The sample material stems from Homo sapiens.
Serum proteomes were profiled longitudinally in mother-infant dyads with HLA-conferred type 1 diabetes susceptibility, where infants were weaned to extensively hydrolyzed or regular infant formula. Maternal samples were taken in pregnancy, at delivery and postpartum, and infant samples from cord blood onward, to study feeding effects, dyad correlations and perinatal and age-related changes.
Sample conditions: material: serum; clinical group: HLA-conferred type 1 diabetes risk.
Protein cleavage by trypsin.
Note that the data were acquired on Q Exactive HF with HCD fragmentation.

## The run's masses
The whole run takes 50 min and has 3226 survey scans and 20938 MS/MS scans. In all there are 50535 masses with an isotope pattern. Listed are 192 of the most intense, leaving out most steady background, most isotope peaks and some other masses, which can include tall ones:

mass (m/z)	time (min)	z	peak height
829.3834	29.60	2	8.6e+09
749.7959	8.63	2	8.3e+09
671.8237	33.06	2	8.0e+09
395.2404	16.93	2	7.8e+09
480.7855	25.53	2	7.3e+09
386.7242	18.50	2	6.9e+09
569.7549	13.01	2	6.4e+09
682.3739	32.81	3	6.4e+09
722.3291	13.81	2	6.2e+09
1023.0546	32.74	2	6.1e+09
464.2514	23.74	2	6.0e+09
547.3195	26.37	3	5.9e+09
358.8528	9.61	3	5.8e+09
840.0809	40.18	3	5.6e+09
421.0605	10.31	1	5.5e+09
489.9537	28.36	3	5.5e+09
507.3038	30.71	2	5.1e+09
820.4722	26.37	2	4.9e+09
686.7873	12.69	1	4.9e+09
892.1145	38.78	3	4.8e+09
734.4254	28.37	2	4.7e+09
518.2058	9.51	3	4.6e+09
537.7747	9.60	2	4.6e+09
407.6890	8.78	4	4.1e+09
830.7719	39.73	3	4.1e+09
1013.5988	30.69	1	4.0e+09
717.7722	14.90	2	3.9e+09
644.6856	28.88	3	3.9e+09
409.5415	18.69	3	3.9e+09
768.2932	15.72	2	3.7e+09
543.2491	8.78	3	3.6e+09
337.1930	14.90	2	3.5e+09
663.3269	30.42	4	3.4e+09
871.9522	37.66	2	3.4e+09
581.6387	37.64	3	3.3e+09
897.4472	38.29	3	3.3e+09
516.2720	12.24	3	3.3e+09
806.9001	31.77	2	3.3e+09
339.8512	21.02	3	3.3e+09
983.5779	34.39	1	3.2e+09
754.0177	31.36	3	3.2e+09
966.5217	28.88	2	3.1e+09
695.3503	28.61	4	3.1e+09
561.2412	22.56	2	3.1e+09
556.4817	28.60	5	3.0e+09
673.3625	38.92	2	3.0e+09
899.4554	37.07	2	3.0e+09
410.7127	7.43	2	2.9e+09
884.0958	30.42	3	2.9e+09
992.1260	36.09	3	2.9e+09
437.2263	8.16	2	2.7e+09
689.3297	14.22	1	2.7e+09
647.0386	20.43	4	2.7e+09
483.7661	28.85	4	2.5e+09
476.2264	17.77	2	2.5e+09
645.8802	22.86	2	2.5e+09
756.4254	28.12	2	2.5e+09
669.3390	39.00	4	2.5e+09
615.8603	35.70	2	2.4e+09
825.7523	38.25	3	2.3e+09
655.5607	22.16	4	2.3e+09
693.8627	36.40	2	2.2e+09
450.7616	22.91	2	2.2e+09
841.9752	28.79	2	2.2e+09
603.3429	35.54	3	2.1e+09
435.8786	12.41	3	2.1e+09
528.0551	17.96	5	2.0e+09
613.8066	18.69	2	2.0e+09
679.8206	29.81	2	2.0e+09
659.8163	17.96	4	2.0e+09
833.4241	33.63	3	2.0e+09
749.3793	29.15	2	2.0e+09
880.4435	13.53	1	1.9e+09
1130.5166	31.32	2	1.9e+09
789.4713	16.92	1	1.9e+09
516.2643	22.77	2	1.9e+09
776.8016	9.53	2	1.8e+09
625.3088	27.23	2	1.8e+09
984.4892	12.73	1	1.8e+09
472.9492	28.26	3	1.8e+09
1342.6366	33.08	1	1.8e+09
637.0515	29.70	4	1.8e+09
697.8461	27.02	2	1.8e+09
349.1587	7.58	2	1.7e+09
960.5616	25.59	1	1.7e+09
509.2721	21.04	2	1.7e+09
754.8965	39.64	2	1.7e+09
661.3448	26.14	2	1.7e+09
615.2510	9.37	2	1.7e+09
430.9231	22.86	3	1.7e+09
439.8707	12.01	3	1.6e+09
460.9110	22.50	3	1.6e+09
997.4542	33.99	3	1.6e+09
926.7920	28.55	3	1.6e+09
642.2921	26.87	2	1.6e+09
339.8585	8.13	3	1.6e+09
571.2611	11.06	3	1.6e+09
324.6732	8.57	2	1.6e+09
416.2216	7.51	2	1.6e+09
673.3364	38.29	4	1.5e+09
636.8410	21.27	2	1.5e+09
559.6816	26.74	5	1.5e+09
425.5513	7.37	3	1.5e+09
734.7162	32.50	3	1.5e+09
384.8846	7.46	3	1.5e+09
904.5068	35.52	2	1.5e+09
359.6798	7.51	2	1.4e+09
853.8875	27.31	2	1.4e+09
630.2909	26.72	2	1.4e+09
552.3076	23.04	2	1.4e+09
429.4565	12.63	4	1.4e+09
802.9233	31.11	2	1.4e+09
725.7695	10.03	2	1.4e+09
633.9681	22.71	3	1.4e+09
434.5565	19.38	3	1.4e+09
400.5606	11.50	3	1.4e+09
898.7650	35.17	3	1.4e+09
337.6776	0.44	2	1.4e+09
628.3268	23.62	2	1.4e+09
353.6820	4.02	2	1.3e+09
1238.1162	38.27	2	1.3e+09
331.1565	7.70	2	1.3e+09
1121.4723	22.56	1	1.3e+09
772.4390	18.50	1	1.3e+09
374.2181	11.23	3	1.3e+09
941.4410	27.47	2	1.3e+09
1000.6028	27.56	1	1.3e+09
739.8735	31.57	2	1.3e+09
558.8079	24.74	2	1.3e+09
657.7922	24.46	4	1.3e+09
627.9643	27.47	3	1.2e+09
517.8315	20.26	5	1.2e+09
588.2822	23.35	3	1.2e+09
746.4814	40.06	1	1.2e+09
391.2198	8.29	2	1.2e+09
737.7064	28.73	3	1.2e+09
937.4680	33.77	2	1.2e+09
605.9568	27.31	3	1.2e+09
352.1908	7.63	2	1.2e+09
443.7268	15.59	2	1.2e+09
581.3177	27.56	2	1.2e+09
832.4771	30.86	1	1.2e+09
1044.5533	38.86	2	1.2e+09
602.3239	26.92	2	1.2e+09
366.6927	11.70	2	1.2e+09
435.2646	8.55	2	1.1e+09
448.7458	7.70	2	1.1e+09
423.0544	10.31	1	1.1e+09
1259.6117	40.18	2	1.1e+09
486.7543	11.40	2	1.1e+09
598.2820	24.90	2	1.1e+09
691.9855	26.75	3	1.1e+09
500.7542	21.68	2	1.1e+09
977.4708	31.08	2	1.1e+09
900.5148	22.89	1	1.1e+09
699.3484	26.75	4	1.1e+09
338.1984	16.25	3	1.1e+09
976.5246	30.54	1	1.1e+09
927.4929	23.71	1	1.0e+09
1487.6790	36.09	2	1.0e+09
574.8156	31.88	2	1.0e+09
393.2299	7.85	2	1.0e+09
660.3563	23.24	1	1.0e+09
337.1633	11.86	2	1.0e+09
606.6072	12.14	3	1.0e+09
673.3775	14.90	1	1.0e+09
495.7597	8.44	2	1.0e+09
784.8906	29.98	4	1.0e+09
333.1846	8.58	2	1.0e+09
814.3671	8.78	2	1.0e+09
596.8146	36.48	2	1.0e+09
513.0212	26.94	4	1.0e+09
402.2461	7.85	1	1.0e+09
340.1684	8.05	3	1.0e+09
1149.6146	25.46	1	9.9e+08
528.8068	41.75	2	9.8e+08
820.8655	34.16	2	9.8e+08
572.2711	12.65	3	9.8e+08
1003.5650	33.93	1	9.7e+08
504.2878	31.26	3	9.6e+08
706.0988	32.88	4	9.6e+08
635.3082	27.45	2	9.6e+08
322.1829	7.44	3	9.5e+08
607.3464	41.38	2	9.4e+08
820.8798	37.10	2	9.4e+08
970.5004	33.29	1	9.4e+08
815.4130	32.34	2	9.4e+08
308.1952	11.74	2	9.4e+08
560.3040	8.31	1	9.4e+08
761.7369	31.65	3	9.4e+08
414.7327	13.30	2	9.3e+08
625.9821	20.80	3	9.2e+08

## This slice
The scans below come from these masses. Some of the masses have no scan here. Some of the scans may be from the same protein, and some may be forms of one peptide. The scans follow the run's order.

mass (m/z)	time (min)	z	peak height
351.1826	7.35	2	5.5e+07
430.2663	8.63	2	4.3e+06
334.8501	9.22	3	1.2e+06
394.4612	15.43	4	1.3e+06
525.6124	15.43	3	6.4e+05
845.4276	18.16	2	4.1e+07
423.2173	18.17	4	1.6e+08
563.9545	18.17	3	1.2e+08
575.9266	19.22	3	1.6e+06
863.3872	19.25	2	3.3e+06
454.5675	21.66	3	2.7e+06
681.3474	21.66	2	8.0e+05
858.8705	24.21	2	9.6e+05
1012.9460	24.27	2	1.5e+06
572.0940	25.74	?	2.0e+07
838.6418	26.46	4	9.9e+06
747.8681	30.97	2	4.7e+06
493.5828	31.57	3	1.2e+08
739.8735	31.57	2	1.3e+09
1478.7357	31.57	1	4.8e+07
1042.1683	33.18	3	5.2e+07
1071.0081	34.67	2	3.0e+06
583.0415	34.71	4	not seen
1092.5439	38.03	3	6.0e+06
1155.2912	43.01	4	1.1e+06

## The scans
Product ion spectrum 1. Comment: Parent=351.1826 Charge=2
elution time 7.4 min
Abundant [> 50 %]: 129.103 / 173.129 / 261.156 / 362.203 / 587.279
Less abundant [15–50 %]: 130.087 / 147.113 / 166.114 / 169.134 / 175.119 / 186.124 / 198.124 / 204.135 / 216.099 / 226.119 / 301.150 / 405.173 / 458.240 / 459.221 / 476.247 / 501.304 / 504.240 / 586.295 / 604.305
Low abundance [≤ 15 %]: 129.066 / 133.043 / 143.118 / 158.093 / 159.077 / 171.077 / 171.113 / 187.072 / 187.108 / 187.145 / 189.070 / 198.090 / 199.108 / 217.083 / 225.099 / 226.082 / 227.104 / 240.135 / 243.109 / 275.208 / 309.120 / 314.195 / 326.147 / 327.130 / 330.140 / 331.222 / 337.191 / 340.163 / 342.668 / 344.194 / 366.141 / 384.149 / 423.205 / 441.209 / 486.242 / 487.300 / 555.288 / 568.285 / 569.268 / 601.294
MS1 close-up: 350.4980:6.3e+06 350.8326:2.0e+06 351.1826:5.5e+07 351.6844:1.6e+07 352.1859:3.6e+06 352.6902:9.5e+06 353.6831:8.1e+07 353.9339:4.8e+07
Candidates: {"PQNTGGK": "99%"}
Protein: Serotransferrin (TF, P02787)
Explained peaks: y1-H2O = 129.103, y1-NH3 = 130.087, y1 = 147.113, internal-TG = 159.077, y2-H2O = 186.124, y2-NH3 = 187.108, internal-NT-H2O = 198.090, a2 = 198.124, y2 = 204.135, internal-NT = 216.099, b2 = 226.119, internal-QN = 243.109, y3 = 261.156, internal-NTGG = 330.140, b3 = 340.163, precursor-NH3++ = 342.668, y4-H2O = 344.194, y4 = 362.203, b4 = 441.209, y5-H2O = 458.240, y5-NH3 = 459.221, y5 = 476.247, y6-H2O = 586.295, y6-NH3 = 587.279, y6 = 604.305

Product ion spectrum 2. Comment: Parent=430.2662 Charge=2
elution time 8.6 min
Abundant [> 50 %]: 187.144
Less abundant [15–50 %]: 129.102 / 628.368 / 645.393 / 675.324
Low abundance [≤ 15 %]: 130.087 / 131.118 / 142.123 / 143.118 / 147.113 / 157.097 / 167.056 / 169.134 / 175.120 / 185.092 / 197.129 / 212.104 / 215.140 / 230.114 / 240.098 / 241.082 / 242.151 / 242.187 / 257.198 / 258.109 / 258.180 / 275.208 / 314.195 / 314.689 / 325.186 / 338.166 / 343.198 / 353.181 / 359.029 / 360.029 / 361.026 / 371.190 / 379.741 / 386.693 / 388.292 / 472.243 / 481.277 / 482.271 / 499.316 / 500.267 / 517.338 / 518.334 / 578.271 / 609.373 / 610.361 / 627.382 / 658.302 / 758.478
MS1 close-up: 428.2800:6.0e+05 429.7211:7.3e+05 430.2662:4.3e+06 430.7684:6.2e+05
Candidates: {"TLQELKK": "90%"}
Explained peaks: y1-H2O = 129.102, y1-NH3 = 130.087, y1 = 147.113, a2 = 187.144, b2-H2O = 197.129, b2 = 215.140, internal-QE-CO = 230.114, internal-QE-H2O = 240.098, internal-LQ = 242.151, internal-LK = 242.187, y2-H2O = 257.198, internal-QE = 258.109, y2-NH3 = 258.180, y2 = 275.208, y5-H2O++ = 314.195, y5-NH3++ = 314.689, b3-H2O = 325.186, b3 = 343.198, internal-LQE-H2O = 353.181, internal-LQE = 371.190, y6++ = 379.741, y3 = 388.292, b4 = 472.243, y4 = 517.338, y5-H2O = 627.382, y5-NH3 = 628.368, y5 = 645.393, y6 = 758.478

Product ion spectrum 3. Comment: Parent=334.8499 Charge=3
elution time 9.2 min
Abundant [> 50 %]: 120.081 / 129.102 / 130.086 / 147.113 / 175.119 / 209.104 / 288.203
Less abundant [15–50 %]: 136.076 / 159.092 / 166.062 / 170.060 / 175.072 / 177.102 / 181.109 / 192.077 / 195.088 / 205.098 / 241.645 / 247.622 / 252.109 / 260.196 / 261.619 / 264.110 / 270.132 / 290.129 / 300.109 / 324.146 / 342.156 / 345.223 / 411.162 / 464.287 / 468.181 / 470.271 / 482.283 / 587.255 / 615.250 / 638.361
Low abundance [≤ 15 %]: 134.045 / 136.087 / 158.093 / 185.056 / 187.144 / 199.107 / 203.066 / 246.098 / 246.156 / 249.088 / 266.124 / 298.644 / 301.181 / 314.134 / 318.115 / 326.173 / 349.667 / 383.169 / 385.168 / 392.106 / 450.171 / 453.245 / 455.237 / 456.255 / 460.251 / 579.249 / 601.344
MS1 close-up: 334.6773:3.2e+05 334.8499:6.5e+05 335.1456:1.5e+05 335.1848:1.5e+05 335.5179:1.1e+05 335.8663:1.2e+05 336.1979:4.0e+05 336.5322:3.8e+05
Candidates: {"KDSAHGFLK": "98%"}
Protein: Serotransferrin (TF, P02787)
Explained peaks: imm. F = 120.081, y1-H2O = 129.102, y1-NH3 = 130.086, y1 = 147.113, y2 = 260.196, b5-NH3++ = 261.619, internal-AHG = 266.124, b5++ = 270.132, b6-NH3++ = 290.129, b6++ = 298.644, y5++ = 301.181, b3-NH3 = 314.134, internal-HGF = 342.156, b4-NH3 = 385.168, internal-DSAH = 411.162, internal-HGFL = 455.237, y4 = 464.287, b6-NH3 = 579.249, y5 = 601.344

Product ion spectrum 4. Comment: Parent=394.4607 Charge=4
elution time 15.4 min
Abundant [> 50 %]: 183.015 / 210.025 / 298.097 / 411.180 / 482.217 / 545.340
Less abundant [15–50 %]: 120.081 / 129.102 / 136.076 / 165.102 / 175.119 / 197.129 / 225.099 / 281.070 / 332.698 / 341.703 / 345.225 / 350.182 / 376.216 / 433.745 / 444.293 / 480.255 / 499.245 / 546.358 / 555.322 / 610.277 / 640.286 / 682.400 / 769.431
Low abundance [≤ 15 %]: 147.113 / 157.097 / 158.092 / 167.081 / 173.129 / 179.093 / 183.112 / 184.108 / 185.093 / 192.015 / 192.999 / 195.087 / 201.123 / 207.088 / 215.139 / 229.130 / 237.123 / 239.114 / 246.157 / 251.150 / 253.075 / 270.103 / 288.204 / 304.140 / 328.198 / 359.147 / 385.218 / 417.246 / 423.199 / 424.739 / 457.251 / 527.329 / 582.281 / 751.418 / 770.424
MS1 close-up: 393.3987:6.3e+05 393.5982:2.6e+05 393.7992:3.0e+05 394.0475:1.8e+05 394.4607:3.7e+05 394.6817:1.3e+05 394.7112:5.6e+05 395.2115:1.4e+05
Candidates: {"C[Carbamidomethyl]HLAQVPSHTVVAR": "99%"}
Protein: Serotransferrin (TF, P02787)
Explained peaks: internal-PS-CO = 157.097, y1-NH3 = 158.092, internal-PS-H2O = 167.081, internal-TV-CO = 173.129, y1 = 175.119, internal-TV-H2O = 183.112, internal-PS = 185.093, internal-VP = 197.129, internal-TV = 201.123, internal-SH-H2O = 207.088, internal-SH = 225.099, y2-NH3 = 229.130, internal-HT = 239.114, y2 = 246.157, internal-HL = 251.150, a2 = 270.103, b2 = 298.097, y3-NH3 = 328.198, y6-H2O++ = 332.698, y6++ = 341.703, y3 = 345.225, y7-H2O++ = 376.216, y7++ = 385.218, b3 = 411.180, internal-PSHT = 423.199, y8-H2O++ = 424.739, y8++ = 433.745, y4 = 444.293, b4 = 482.217, y5-H2O = 527.329, y5 = 545.340, a5 = 582.281, b5 = 610.277, y6 = 682.400, y7-H2O = 751.418, y7 = 769.431

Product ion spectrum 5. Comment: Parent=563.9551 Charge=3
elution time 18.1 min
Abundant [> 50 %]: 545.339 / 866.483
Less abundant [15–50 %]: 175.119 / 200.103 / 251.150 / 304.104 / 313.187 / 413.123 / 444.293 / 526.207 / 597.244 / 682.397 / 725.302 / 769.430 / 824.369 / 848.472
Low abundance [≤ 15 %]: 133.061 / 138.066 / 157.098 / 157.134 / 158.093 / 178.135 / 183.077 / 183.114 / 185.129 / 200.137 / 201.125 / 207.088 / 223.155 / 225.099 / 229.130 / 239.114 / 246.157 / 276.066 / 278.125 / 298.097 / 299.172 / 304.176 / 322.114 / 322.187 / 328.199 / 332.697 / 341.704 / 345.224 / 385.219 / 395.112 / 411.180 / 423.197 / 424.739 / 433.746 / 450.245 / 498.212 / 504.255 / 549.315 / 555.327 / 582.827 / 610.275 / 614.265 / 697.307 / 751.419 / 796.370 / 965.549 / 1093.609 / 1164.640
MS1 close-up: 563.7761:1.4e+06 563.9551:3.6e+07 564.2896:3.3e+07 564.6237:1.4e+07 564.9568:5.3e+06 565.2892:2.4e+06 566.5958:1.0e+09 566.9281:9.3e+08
Compared with scan 4, this peptide measures about 115.03 Da heavier. Shared peaks include that scan's y3, y4, y5, y6, y6++, y7, y7++ and y8++. Shifted by that mass: scan 4's b2 to 413.123 (b3 here), b3 to 526.207 (b4 here), b4 to 597.244 (b5 here), b5 to 725.302 (b6 here).
Candidates: {"DC[Carbamidomethyl]HLAQVPSHTVVAR": "99%"}
Protein: Serotransferrin (TF, P02787)
Explained peaks: internal-LA-CO = 157.134, y1-NH3 = 158.093, y1 = 175.119, internal-TV-H2O = 183.114, internal-LA = 185.129, internal-AQ = 200.103, internal-TV = 201.125, internal-SH-H2O = 207.088, internal-HL-CO = 223.155, internal-SH = 225.099, y2-NH3 = 229.130, internal-HT = 239.114, y2 = 246.157, internal-HL = 251.150, b2 = 276.066, internal-C[Carbamidomethyl]H = 298.097, internal-AQV = 299.172, internal-LAQ = 313.187, internal-HLA = 322.187, y3-NH3 = 328.199, y6-H2O++ = 332.697, y6++ = 341.704, y3 = 345.224, y7++ = 385.219, b3-H2O = 395.112, internal-C[Carbamidomethyl]HL = 411.180, b3 = 413.123, internal-PSHT = 423.197, y8-H2O++ = 424.739, y8++ = 433.746, y4 = 444.293, internal-HLAQ = 450.245, a4 = 498.212, b4 = 526.207, y5 = 545.339, y11++ = 582.827, b5 = 597.244, y6 = 682.397, a6 = 697.307, b6 = 725.302, y7-H2O = 751.419, y7 = 769.430, a7 = 796.370, b7 = 824.369, y8-H2O = 848.472, y8 = 866.483, y9 = 965.549, y10 = 1093.609, y11 = 1164.640

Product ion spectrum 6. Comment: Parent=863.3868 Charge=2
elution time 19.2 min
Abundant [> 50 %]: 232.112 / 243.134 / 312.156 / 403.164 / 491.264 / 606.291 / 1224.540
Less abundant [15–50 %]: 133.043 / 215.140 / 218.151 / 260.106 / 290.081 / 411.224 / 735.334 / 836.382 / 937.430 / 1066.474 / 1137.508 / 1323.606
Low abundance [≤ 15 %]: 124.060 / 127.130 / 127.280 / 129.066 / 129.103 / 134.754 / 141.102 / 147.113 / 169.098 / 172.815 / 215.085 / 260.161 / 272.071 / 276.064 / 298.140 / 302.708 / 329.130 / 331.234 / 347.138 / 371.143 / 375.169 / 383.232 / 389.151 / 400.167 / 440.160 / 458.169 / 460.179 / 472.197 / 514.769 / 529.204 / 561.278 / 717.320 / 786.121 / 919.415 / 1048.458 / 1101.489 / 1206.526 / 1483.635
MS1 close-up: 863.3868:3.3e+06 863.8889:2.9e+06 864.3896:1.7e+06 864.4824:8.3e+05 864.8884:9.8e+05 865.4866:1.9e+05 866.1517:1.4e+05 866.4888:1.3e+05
Candidates: {"IEC[Carbamidomethyl]VSAETTEDC[Carbamidomethyl]IAK": "99%"}
Protein: Serotransferrin (TF, P02787)
Explained peaks: y1-H2O = 129.103, imm. C(cam) = 133.043, y1 = 147.113, a2 = 215.140, y2 = 218.151, internal-C[Carbamidomethyl]V-CO = 232.112, b2 = 243.134, internal-C[Carbamidomethyl]V = 260.106, internal-EC[Carbamidomethyl]-H2O = 272.071, internal-DC[Carbamidomethyl] = 276.064, internal-EC[Carbamidomethyl] = 290.081, internal-C[Carbamidomethyl]VS-H2O = 329.130, y3 = 331.234, internal-C[Carbamidomethyl]VS = 347.138, a3 = 375.169, internal-EC[Carbamidomethyl]V = 389.151, b3 = 403.164, y4 = 491.264, y5 = 606.291, y6-H2O = 717.320, y6 = 735.334, y7 = 836.382, y8-H2O = 919.415, y8 = 937.430, y9-H2O = 1048.458, y9 = 1066.474, y10 = 1137.508, y11-H2O = 1206.526, y11 = 1224.540, y12 = 1323.606, y13 = 1483.635

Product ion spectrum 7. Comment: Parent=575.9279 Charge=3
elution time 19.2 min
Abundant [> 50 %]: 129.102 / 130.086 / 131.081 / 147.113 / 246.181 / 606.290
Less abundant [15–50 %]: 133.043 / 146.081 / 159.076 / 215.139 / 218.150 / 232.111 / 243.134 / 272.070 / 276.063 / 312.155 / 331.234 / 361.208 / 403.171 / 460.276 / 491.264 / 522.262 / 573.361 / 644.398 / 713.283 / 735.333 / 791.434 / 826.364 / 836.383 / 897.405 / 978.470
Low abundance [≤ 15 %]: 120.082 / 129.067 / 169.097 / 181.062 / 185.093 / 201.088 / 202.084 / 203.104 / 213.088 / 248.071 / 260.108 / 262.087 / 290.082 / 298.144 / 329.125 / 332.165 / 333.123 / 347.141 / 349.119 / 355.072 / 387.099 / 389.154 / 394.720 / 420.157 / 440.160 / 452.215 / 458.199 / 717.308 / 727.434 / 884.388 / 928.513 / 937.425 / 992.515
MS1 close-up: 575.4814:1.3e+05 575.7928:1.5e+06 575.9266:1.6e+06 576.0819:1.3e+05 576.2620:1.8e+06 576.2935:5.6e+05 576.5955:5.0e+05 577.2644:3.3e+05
The same neutral mass as scan 6, in a different charge state and at about the same time. The peaks in common include that scan's y1, y2, y3, y4, y5, y6, y7 and y8.
Candidates: {"IEC[Carbamidomethyl]VSAETTEDC[Carbamidomethyl]IAK": "99%"}
Protein: Serotransferrin (TF, P02787)
Explained peaks: y1-H2O = 129.102, y1-NH3 = 130.086, imm. C(cam) = 133.043, y1 = 147.113, a2 = 215.139, y2 = 218.150, b2 = 243.134, internal-C[Carbamidomethyl]VS-H2O = 329.125, y3 = 331.234, internal-C[Carbamidomethyl]VS = 347.141, y4 = 491.264, y5 = 606.290, y6 = 735.333, y7 = 836.383, y8 = 937.425
Further peaks fit a co-eluting peptide: SASNM[Oxidation]AIVDVK [z=2] - b2 = 159.076, y2 = 246.181, y3 = 361.208, y4 = 460.276, y5 = 573.361, y6 = 644.398, y7 = 791.434

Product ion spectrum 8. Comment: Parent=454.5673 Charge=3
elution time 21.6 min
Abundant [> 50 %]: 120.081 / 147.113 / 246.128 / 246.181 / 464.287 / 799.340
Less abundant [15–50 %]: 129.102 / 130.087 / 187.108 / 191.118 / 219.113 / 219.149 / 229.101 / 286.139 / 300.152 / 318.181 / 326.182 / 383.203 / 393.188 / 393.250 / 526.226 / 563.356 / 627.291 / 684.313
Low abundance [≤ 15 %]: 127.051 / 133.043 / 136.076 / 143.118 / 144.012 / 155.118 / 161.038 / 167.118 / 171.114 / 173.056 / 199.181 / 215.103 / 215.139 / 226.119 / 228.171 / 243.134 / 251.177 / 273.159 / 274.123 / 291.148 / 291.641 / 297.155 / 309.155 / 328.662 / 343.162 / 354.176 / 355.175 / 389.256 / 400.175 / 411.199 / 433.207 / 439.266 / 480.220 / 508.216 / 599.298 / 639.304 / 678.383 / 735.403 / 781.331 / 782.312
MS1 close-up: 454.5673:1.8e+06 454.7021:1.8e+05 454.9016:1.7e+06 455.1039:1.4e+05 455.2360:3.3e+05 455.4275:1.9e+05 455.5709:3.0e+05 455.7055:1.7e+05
Candidates: {"C[Carbamidomethyl]LKD[Dehydrated]GAGDVAFVK": "85%"}
Protein: Serotransferrin (TF, P02787)
Explained peaks: imm. F = 120.081, y1-H2O = 129.102, y1-NH3 = 130.087, a1 = 133.043, internal-VA-CO = 143.118, y1 = 147.113, internal-VA = 171.114, internal-GD = 173.056, internal-DV-CO = 187.108, internal-AF-CO = 191.118, internal-DV = 215.103, internal-AF = 219.113, internal-KD[Dehydrated] = 226.119, y2-H2O = 228.171, a2 = 246.128, y2 = 246.181, b2 = 274.123, internal-DVA = 286.139, internal-VAF = 318.181, internal-AGDV = 343.162, internal-KD[Dehydrated]GA = 354.176, y3 = 393.250, b8++ = 400.175, internal-DVAF = 433.207, y4 = 464.287, y5 = 563.356, a6 = 599.298, b6 = 627.291, y6 = 678.383, b7 = 684.313, y7 = 735.403, b8-H2O = 781.331, b8-NH3 = 782.312, b8 = 799.340

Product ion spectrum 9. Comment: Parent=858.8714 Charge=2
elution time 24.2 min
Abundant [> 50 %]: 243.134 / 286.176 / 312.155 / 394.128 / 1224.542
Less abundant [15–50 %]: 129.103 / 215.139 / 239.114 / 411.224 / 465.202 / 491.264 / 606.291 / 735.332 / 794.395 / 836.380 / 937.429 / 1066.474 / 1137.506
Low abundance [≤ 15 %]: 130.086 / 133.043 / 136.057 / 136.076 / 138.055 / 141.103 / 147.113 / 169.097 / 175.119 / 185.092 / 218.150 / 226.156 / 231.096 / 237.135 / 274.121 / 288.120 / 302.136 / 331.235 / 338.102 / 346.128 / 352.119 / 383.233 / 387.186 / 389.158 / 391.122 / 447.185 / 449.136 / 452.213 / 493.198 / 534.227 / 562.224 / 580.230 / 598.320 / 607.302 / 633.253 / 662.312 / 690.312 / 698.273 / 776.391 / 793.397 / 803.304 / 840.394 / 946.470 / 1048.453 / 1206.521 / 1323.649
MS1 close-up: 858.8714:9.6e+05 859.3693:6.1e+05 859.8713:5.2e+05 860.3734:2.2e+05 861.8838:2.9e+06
Compared with scan 6, the neutral mass is about 9.03 Da lighter. Shared peaks include scan 6's y4, y5, y6, y7, y8, y9, y10 and y11. Shifted by that mass: scan 6's b3 to 394.128.
Candidates: {"IEC[Trioxidation]VSAETTEDC[Carbamidomethyl]IAK": "90%"}
Protein: Serotransferrin (TF, P02787)
Explained peaks: y1-H2O = 129.103, y1-NH3 = 130.086, imm. C(cam) = 133.043, y1 = 147.113, a2 = 215.139, y2 = 218.150, internal-ET = 231.096, b2 = 243.134, internal-C[Carbamidomethyl]I = 274.121, internal-SAE = 288.120, internal-AET = 302.136, y3 = 331.235, internal-C[Trioxidation]VS = 338.102, internal-VSAE = 387.186, b3 = 394.128, a4 = 465.202, y4 = 491.264, b4 = 493.198, b5-H2O = 562.224, b5 = 580.230, y5 = 606.291, b6-H2O = 633.253, y12++ = 662.312, y6 = 735.332, y7 = 836.380, y8 = 937.429, y9-H2O = 1048.453, y9 = 1066.474, y10 = 1137.506, y11-H2O = 1206.521, y11 = 1224.542

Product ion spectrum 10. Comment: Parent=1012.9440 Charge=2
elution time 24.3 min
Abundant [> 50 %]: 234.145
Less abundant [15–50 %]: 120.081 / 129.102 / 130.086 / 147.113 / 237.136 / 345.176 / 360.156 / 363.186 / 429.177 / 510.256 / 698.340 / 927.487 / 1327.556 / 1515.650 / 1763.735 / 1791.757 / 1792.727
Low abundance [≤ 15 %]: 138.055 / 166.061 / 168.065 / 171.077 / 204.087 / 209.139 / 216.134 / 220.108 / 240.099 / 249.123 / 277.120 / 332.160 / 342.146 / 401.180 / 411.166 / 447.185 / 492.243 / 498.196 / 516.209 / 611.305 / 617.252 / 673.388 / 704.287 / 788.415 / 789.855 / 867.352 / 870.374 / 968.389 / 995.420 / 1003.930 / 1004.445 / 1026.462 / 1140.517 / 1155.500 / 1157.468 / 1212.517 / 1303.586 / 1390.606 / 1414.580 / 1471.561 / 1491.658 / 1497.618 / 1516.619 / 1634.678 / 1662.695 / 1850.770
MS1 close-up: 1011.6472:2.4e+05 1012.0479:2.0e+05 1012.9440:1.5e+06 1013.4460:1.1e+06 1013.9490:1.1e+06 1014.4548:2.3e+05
Candidates: {"[Gln->pyro-Glu]-QFTSSTSYNRGDSTFESK": "99%"}
Protein: Fibrinogen alpha chain (FGA, P02671)
Explained peaks: imm. F = 120.081, y1-H2O = 129.102, y1-NH3 = 130.086, y1 = 147.113, y2-H2O = 216.134, y2 = 234.145, internal-FT = 249.123, internal-FE = 277.120, a3 = 332.160, b3-H2O = 342.146, y3-H2O = 345.176, b3 = 360.156, y3 = 363.186, b4-H2O = 429.177, b4 = 447.185, y4-H2O = 492.243, y4 = 510.256, b5-H2O = 516.209, y5 = 611.305, b6-H2O = 617.252, y6 = 698.340, b7-H2O = 704.287, y14++ = 789.855, b8-H2O = 867.352, y8 = 870.374, precursor-H2O++ = 1003.930, precursor-NH3++ = 1004.445, y10 = 1140.517, b10 = 1155.500, b11 = 1212.517, y11 = 1303.586, b12 = 1327.556, y12 = 1390.606, b13 = 1414.580, y13 = 1491.658, b14-H2O = 1497.618, b14 = 1515.650, b15 = 1662.695, a16 = 1763.735, b16 = 1791.757

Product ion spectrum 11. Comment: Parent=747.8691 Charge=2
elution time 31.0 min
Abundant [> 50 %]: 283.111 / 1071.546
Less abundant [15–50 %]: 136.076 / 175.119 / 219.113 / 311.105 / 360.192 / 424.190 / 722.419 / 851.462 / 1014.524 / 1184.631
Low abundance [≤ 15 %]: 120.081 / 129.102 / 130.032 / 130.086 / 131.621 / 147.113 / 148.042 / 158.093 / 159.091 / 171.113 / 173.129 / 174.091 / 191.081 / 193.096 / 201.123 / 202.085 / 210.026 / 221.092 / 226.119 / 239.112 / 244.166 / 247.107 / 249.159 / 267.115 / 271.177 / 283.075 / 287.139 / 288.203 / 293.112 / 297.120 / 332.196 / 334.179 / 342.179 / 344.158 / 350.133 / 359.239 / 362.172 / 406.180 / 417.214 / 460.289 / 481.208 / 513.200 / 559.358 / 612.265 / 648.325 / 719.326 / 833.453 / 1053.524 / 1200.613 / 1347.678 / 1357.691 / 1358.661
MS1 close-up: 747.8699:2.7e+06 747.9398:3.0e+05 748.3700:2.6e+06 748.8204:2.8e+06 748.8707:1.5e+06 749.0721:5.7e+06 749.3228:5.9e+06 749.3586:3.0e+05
Candidates: {"M[Oxidation]YLGYEYVTAIR": "99%"}
Protein: Serotransferrin (TF, P02787)
Explained peaks: imm. Y = 136.076, y1-NH3 = 158.093, internal-LG = 171.113, internal-VT-CO = 173.129, y1 = 175.119, internal-GY-CO = 193.096, internal-VT = 201.123, internal-GY = 221.092, b2-CH4SO = 247.107, y2-NH3 = 271.177, a2 = 283.111, y2 = 288.203, internal-YE = 293.112, b2 = 311.105, internal-YLG = 334.179, internal-GYE = 350.133, y3 = 359.239, b3-CH4SO = 360.192, b3-H2O = 406.180, b4-CH4SO = 417.214, b3 = 424.190, y4 = 460.289, b4 = 481.208, internal-GYEY = 513.200, y5 = 559.358, y6 = 722.419, y7-H2O = 833.453, y7 = 851.462, y8 = 1014.524, y9 = 1071.546, y10 = 1184.631

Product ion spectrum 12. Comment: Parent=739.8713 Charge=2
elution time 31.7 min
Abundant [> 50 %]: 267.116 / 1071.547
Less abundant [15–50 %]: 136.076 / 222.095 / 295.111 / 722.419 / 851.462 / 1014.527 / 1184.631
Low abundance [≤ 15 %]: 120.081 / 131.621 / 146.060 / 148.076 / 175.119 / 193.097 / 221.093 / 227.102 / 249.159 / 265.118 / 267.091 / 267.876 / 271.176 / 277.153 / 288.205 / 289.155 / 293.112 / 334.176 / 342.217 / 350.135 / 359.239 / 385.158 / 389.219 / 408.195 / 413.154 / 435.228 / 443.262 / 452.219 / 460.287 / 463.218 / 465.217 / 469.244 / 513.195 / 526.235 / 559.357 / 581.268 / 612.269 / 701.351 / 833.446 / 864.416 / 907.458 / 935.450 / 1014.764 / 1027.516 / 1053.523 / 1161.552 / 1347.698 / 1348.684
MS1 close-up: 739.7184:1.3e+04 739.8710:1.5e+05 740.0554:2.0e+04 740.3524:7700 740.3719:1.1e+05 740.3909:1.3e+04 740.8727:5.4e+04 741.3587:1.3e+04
Relative to scan 11, this peptide measures about 16.00 Da lighter. Recurring here: scan 11's y3, y4, y5, y6, y7, y8, y9 and y10. Shifted by that mass: scan 11's b2 to 295.111, b3 to 408.195, b4 to 465.217.
Candidates: {"MYLGYEYVTAIR": "99%"}
Protein: Serotransferrin (TF, P02787)
Explained peaks: imm. Y = 136.076, y1 = 175.119, internal-GY-CO = 193.097, internal-GY = 221.093, internal-YL-CO = 249.159, internal-YE-CO = 265.118, a2 = 267.116, y2-NH3 = 271.176, internal-YL = 277.153, y2 = 288.205, internal-YE = 293.112, b2 = 295.111, internal-YLG = 334.176, y3-NH3 = 342.217, internal-GYE = 350.135, y3 = 359.239, b3 = 408.195, y4-NH3 = 443.262, y4 = 460.287, internal-LGYE = 463.218, b4 = 465.217, internal-GYEY = 513.195, y5 = 559.357, y6 = 722.419, y7-H2O = 833.446, y7 = 851.462, y8 = 1014.527, y9 = 1071.547, y10 = 1184.631, y11 = 1347.698

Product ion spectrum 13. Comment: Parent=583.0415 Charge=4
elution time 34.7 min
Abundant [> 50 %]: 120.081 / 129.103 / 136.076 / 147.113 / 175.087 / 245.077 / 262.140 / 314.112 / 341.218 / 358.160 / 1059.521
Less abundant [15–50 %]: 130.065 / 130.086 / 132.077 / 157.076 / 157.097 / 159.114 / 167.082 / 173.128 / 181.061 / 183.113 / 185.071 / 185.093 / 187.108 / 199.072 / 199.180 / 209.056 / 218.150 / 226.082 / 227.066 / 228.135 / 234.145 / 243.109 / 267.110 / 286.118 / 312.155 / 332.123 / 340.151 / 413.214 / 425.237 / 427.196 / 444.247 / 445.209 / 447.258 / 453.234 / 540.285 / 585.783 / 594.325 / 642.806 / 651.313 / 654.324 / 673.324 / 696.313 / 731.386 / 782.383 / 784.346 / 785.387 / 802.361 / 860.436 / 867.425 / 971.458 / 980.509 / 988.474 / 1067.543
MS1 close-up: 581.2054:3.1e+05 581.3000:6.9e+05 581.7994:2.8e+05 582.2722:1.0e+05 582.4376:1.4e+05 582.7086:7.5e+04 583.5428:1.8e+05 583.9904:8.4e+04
Candidates: {"EDLIW[Oxidation]ELLNQAQEHFGKDK": "75%"}
Protein: Serotransferrin (TF, P02787), if the peptide is right
Explained peaks: imm. F = 120.081, y1-H2O = 129.103, y1-NH3 = 130.086, y1 = 147.113, y3-NH3++ = 187.108, b2-H2O = 227.066, internal-LN = 228.135, internal-NQ = 243.109, b2 = 245.077, y2 = 262.140, internal-EH = 267.110, internal-W[Oxidation]E-H2O = 314.112, internal-W[Oxidation]E = 332.123, b3-H2O = 340.151, internal-LLN = 341.218, b3 = 358.160, internal-IW[Oxidation]E-H2O = 427.196, internal-IW[Oxidation]E = 445.209, y4 = 447.258, b4-H2O = 453.234, y10-NH3++ = 585.783, y5 = 594.325, y11-NH3++ = 642.806, y11++ = 651.313, b5 = 673.324, y6 = 731.386, b6-H2O = 784.346, b6 = 802.361, y7 = 860.436, y8-NH3 = 971.458, y8 = 988.474, y9 = 1059.521

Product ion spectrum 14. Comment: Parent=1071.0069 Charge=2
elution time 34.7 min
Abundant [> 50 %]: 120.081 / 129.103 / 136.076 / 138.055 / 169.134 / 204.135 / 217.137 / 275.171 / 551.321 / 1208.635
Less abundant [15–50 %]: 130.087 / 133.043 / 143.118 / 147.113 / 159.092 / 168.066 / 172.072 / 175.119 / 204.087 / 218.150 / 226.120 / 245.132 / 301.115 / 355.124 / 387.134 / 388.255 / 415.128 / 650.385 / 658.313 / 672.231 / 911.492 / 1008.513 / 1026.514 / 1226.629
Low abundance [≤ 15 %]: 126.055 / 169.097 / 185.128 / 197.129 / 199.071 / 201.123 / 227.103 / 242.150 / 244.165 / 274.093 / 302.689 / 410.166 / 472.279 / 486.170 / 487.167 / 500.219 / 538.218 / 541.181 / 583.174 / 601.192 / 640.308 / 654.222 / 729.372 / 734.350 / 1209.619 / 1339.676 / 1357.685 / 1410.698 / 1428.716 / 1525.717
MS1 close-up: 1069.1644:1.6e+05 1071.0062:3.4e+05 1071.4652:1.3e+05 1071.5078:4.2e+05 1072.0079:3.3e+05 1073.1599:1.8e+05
Candidates: unidentified

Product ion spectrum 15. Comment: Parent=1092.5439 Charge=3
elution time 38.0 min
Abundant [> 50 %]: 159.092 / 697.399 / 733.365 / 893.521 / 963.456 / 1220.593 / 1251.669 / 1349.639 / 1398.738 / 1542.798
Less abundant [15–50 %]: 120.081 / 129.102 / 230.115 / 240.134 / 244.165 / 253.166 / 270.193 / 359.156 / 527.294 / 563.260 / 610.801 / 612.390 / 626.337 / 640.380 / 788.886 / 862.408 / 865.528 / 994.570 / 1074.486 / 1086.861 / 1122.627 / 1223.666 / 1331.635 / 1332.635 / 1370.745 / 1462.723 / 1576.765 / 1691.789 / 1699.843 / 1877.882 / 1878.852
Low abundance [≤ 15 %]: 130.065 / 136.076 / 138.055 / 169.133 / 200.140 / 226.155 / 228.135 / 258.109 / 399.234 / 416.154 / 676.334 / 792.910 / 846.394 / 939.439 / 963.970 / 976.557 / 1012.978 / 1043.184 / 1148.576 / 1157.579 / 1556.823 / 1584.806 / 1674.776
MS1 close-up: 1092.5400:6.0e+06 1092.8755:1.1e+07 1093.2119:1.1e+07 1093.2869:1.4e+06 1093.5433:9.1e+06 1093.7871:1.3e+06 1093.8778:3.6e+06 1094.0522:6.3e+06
Candidates: no peptide assigned

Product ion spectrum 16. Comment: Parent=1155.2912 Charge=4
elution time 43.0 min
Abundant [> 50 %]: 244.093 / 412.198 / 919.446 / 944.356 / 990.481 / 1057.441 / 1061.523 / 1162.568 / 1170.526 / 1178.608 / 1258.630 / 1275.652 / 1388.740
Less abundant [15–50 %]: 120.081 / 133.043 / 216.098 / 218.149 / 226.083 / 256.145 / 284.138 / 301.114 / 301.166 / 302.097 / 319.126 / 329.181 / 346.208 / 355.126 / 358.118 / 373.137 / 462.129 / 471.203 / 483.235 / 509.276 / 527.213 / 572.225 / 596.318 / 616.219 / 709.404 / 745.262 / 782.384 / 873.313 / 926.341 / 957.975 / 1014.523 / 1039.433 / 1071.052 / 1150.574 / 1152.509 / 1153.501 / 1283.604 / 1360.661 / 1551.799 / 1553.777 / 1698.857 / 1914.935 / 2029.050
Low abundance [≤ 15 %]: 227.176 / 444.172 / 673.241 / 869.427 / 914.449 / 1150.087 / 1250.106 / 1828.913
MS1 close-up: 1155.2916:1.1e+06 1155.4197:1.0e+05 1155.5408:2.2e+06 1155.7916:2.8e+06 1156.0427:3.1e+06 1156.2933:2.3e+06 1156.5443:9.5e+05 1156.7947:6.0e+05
Candidates: {"DGEC[Carbamidomethyl]PWQALLINEENEGFC[Carbamidomethyl]GGTILSEFYILTAAHC[Carbamidomethyl]LYQAK": "99%"}
Protein: Coagulation factor X (F10, P00742)
Explained peaks: imm. F = 120.081, imm. C(cam) = 133.043, internal-GGT = 216.098, y2 = 218.149, internal-NE-H2O = 226.083, internal-LL = 227.176, internal-NE = 244.093, internal-PW-CO = 256.145, internal-PW = 284.138, internal-NEG = 301.114, b3 = 302.097, y3-NH3 = 329.181, y3 = 346.208, internal-NEE-H2O = 355.126, internal-NEE = 373.137, internal-PWQ = 412.198, internal-C[Carbamidomethyl]PW = 444.172, b4 = 462.129, internal-PWQA = 483.235, y4 = 509.276, internal-SEFY = 527.213, internal-C[Carbamidomethyl]PWQ = 572.225, internal-PWQAL = 596.318, internal-PWQALL = 709.404, b6 = 745.262, y6 = 782.384, b7 = 873.313, y15++ = 914.449, y7 = 919.446, b8-H2O = 926.341, b8 = 944.356, y16++ = 957.975, y8 = 990.481, y17++ = 1014.523, b9-H2O = 1039.433, b9 = 1057.441, y9 = 1061.523, y18++ = 1071.052, y20++ = 1150.087, b10-H2O = 1152.509, b10-NH3 = 1153.501, y10 = 1162.568, b10 = 1170.526, y21++ = 1178.608, y22-NH3++ = 1250.106, y22++ = 1258.630, y11 = 1275.652, b11 = 1283.604, y24++ = 1360.661, y12 = 1388.740, y13 = 1551.799, y14 = 1698.857, y32-H2O++ = 1828.913, y16 = 1914.935

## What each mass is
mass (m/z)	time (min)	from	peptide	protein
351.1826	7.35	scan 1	PQNTGGK	TF
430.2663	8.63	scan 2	TLQELKK	-
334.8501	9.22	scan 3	KDSAHGFLK	TF
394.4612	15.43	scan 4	C[Carbamidomethyl]HLAQVPSHTVVAR	TF
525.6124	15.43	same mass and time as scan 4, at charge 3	C[Carbamidomethyl]HLAQVPSHTVVAR	TF
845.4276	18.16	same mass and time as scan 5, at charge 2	DC[Carbamidomethyl]HLAQVPSHTVVAR	TF
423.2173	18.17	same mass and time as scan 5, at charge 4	DC[Carbamidomethyl]HLAQVPSHTVVAR	TF
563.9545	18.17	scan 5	DC[Carbamidomethyl]HLAQVPSHTVVAR	TF
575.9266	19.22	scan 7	IEC[Carbamidomethyl]VSAETTEDC[Carbamidomethyl]IAK	TF
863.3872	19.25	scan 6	IEC[Carbamidomethyl]VSAETTEDC[Carbamidomethyl]IAK	TF
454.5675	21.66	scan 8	C[Carbamidomethyl]LKD[Dehydrated]GAGDVAFVK	TF
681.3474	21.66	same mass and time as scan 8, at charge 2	C[Carbamidomethyl]LKD[Dehydrated]GAGDVAFVK	TF
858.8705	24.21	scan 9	IEC[Trioxidation]VSAETTEDC[Carbamidomethyl]IAK	TF
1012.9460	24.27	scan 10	[Gln->pyro-Glu]-QFTSSTSYNRGDSTFESK	FGA
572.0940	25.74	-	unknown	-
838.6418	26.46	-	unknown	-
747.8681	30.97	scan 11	M[Oxidation]YLGYEYVTAIR	TF
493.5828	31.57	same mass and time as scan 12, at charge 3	MYLGYEYVTAIR	TF
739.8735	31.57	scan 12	MYLGYEYVTAIR	TF
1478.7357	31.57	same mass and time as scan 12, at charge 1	MYLGYEYVTAIR	TF
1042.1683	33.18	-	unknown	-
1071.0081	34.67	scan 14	unknown	-
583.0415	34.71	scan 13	EDLIW[Oxidation]ELLNQAQEHFGKDK (uncertain)	TF, if the peptide is right
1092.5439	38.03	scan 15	unknown	-
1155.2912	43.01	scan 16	DGEC[Carbamidomethyl]PWQALLINEENEGFC[Carbamidomethyl]GGTILSEFYILTAAHC[Carbamidomethyl]LYQAK	F10

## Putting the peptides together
- Scans 1, 3, 4, 5, 6, 7, 8, 9, 11 and 12: 7 peptides of Serotransferrin (TF, P02787). These scans cover residues 213-225, 259-273, 315-323, 332-343, 385-399 and 558-564 of its 698 residues. Scan 13 may belong here too.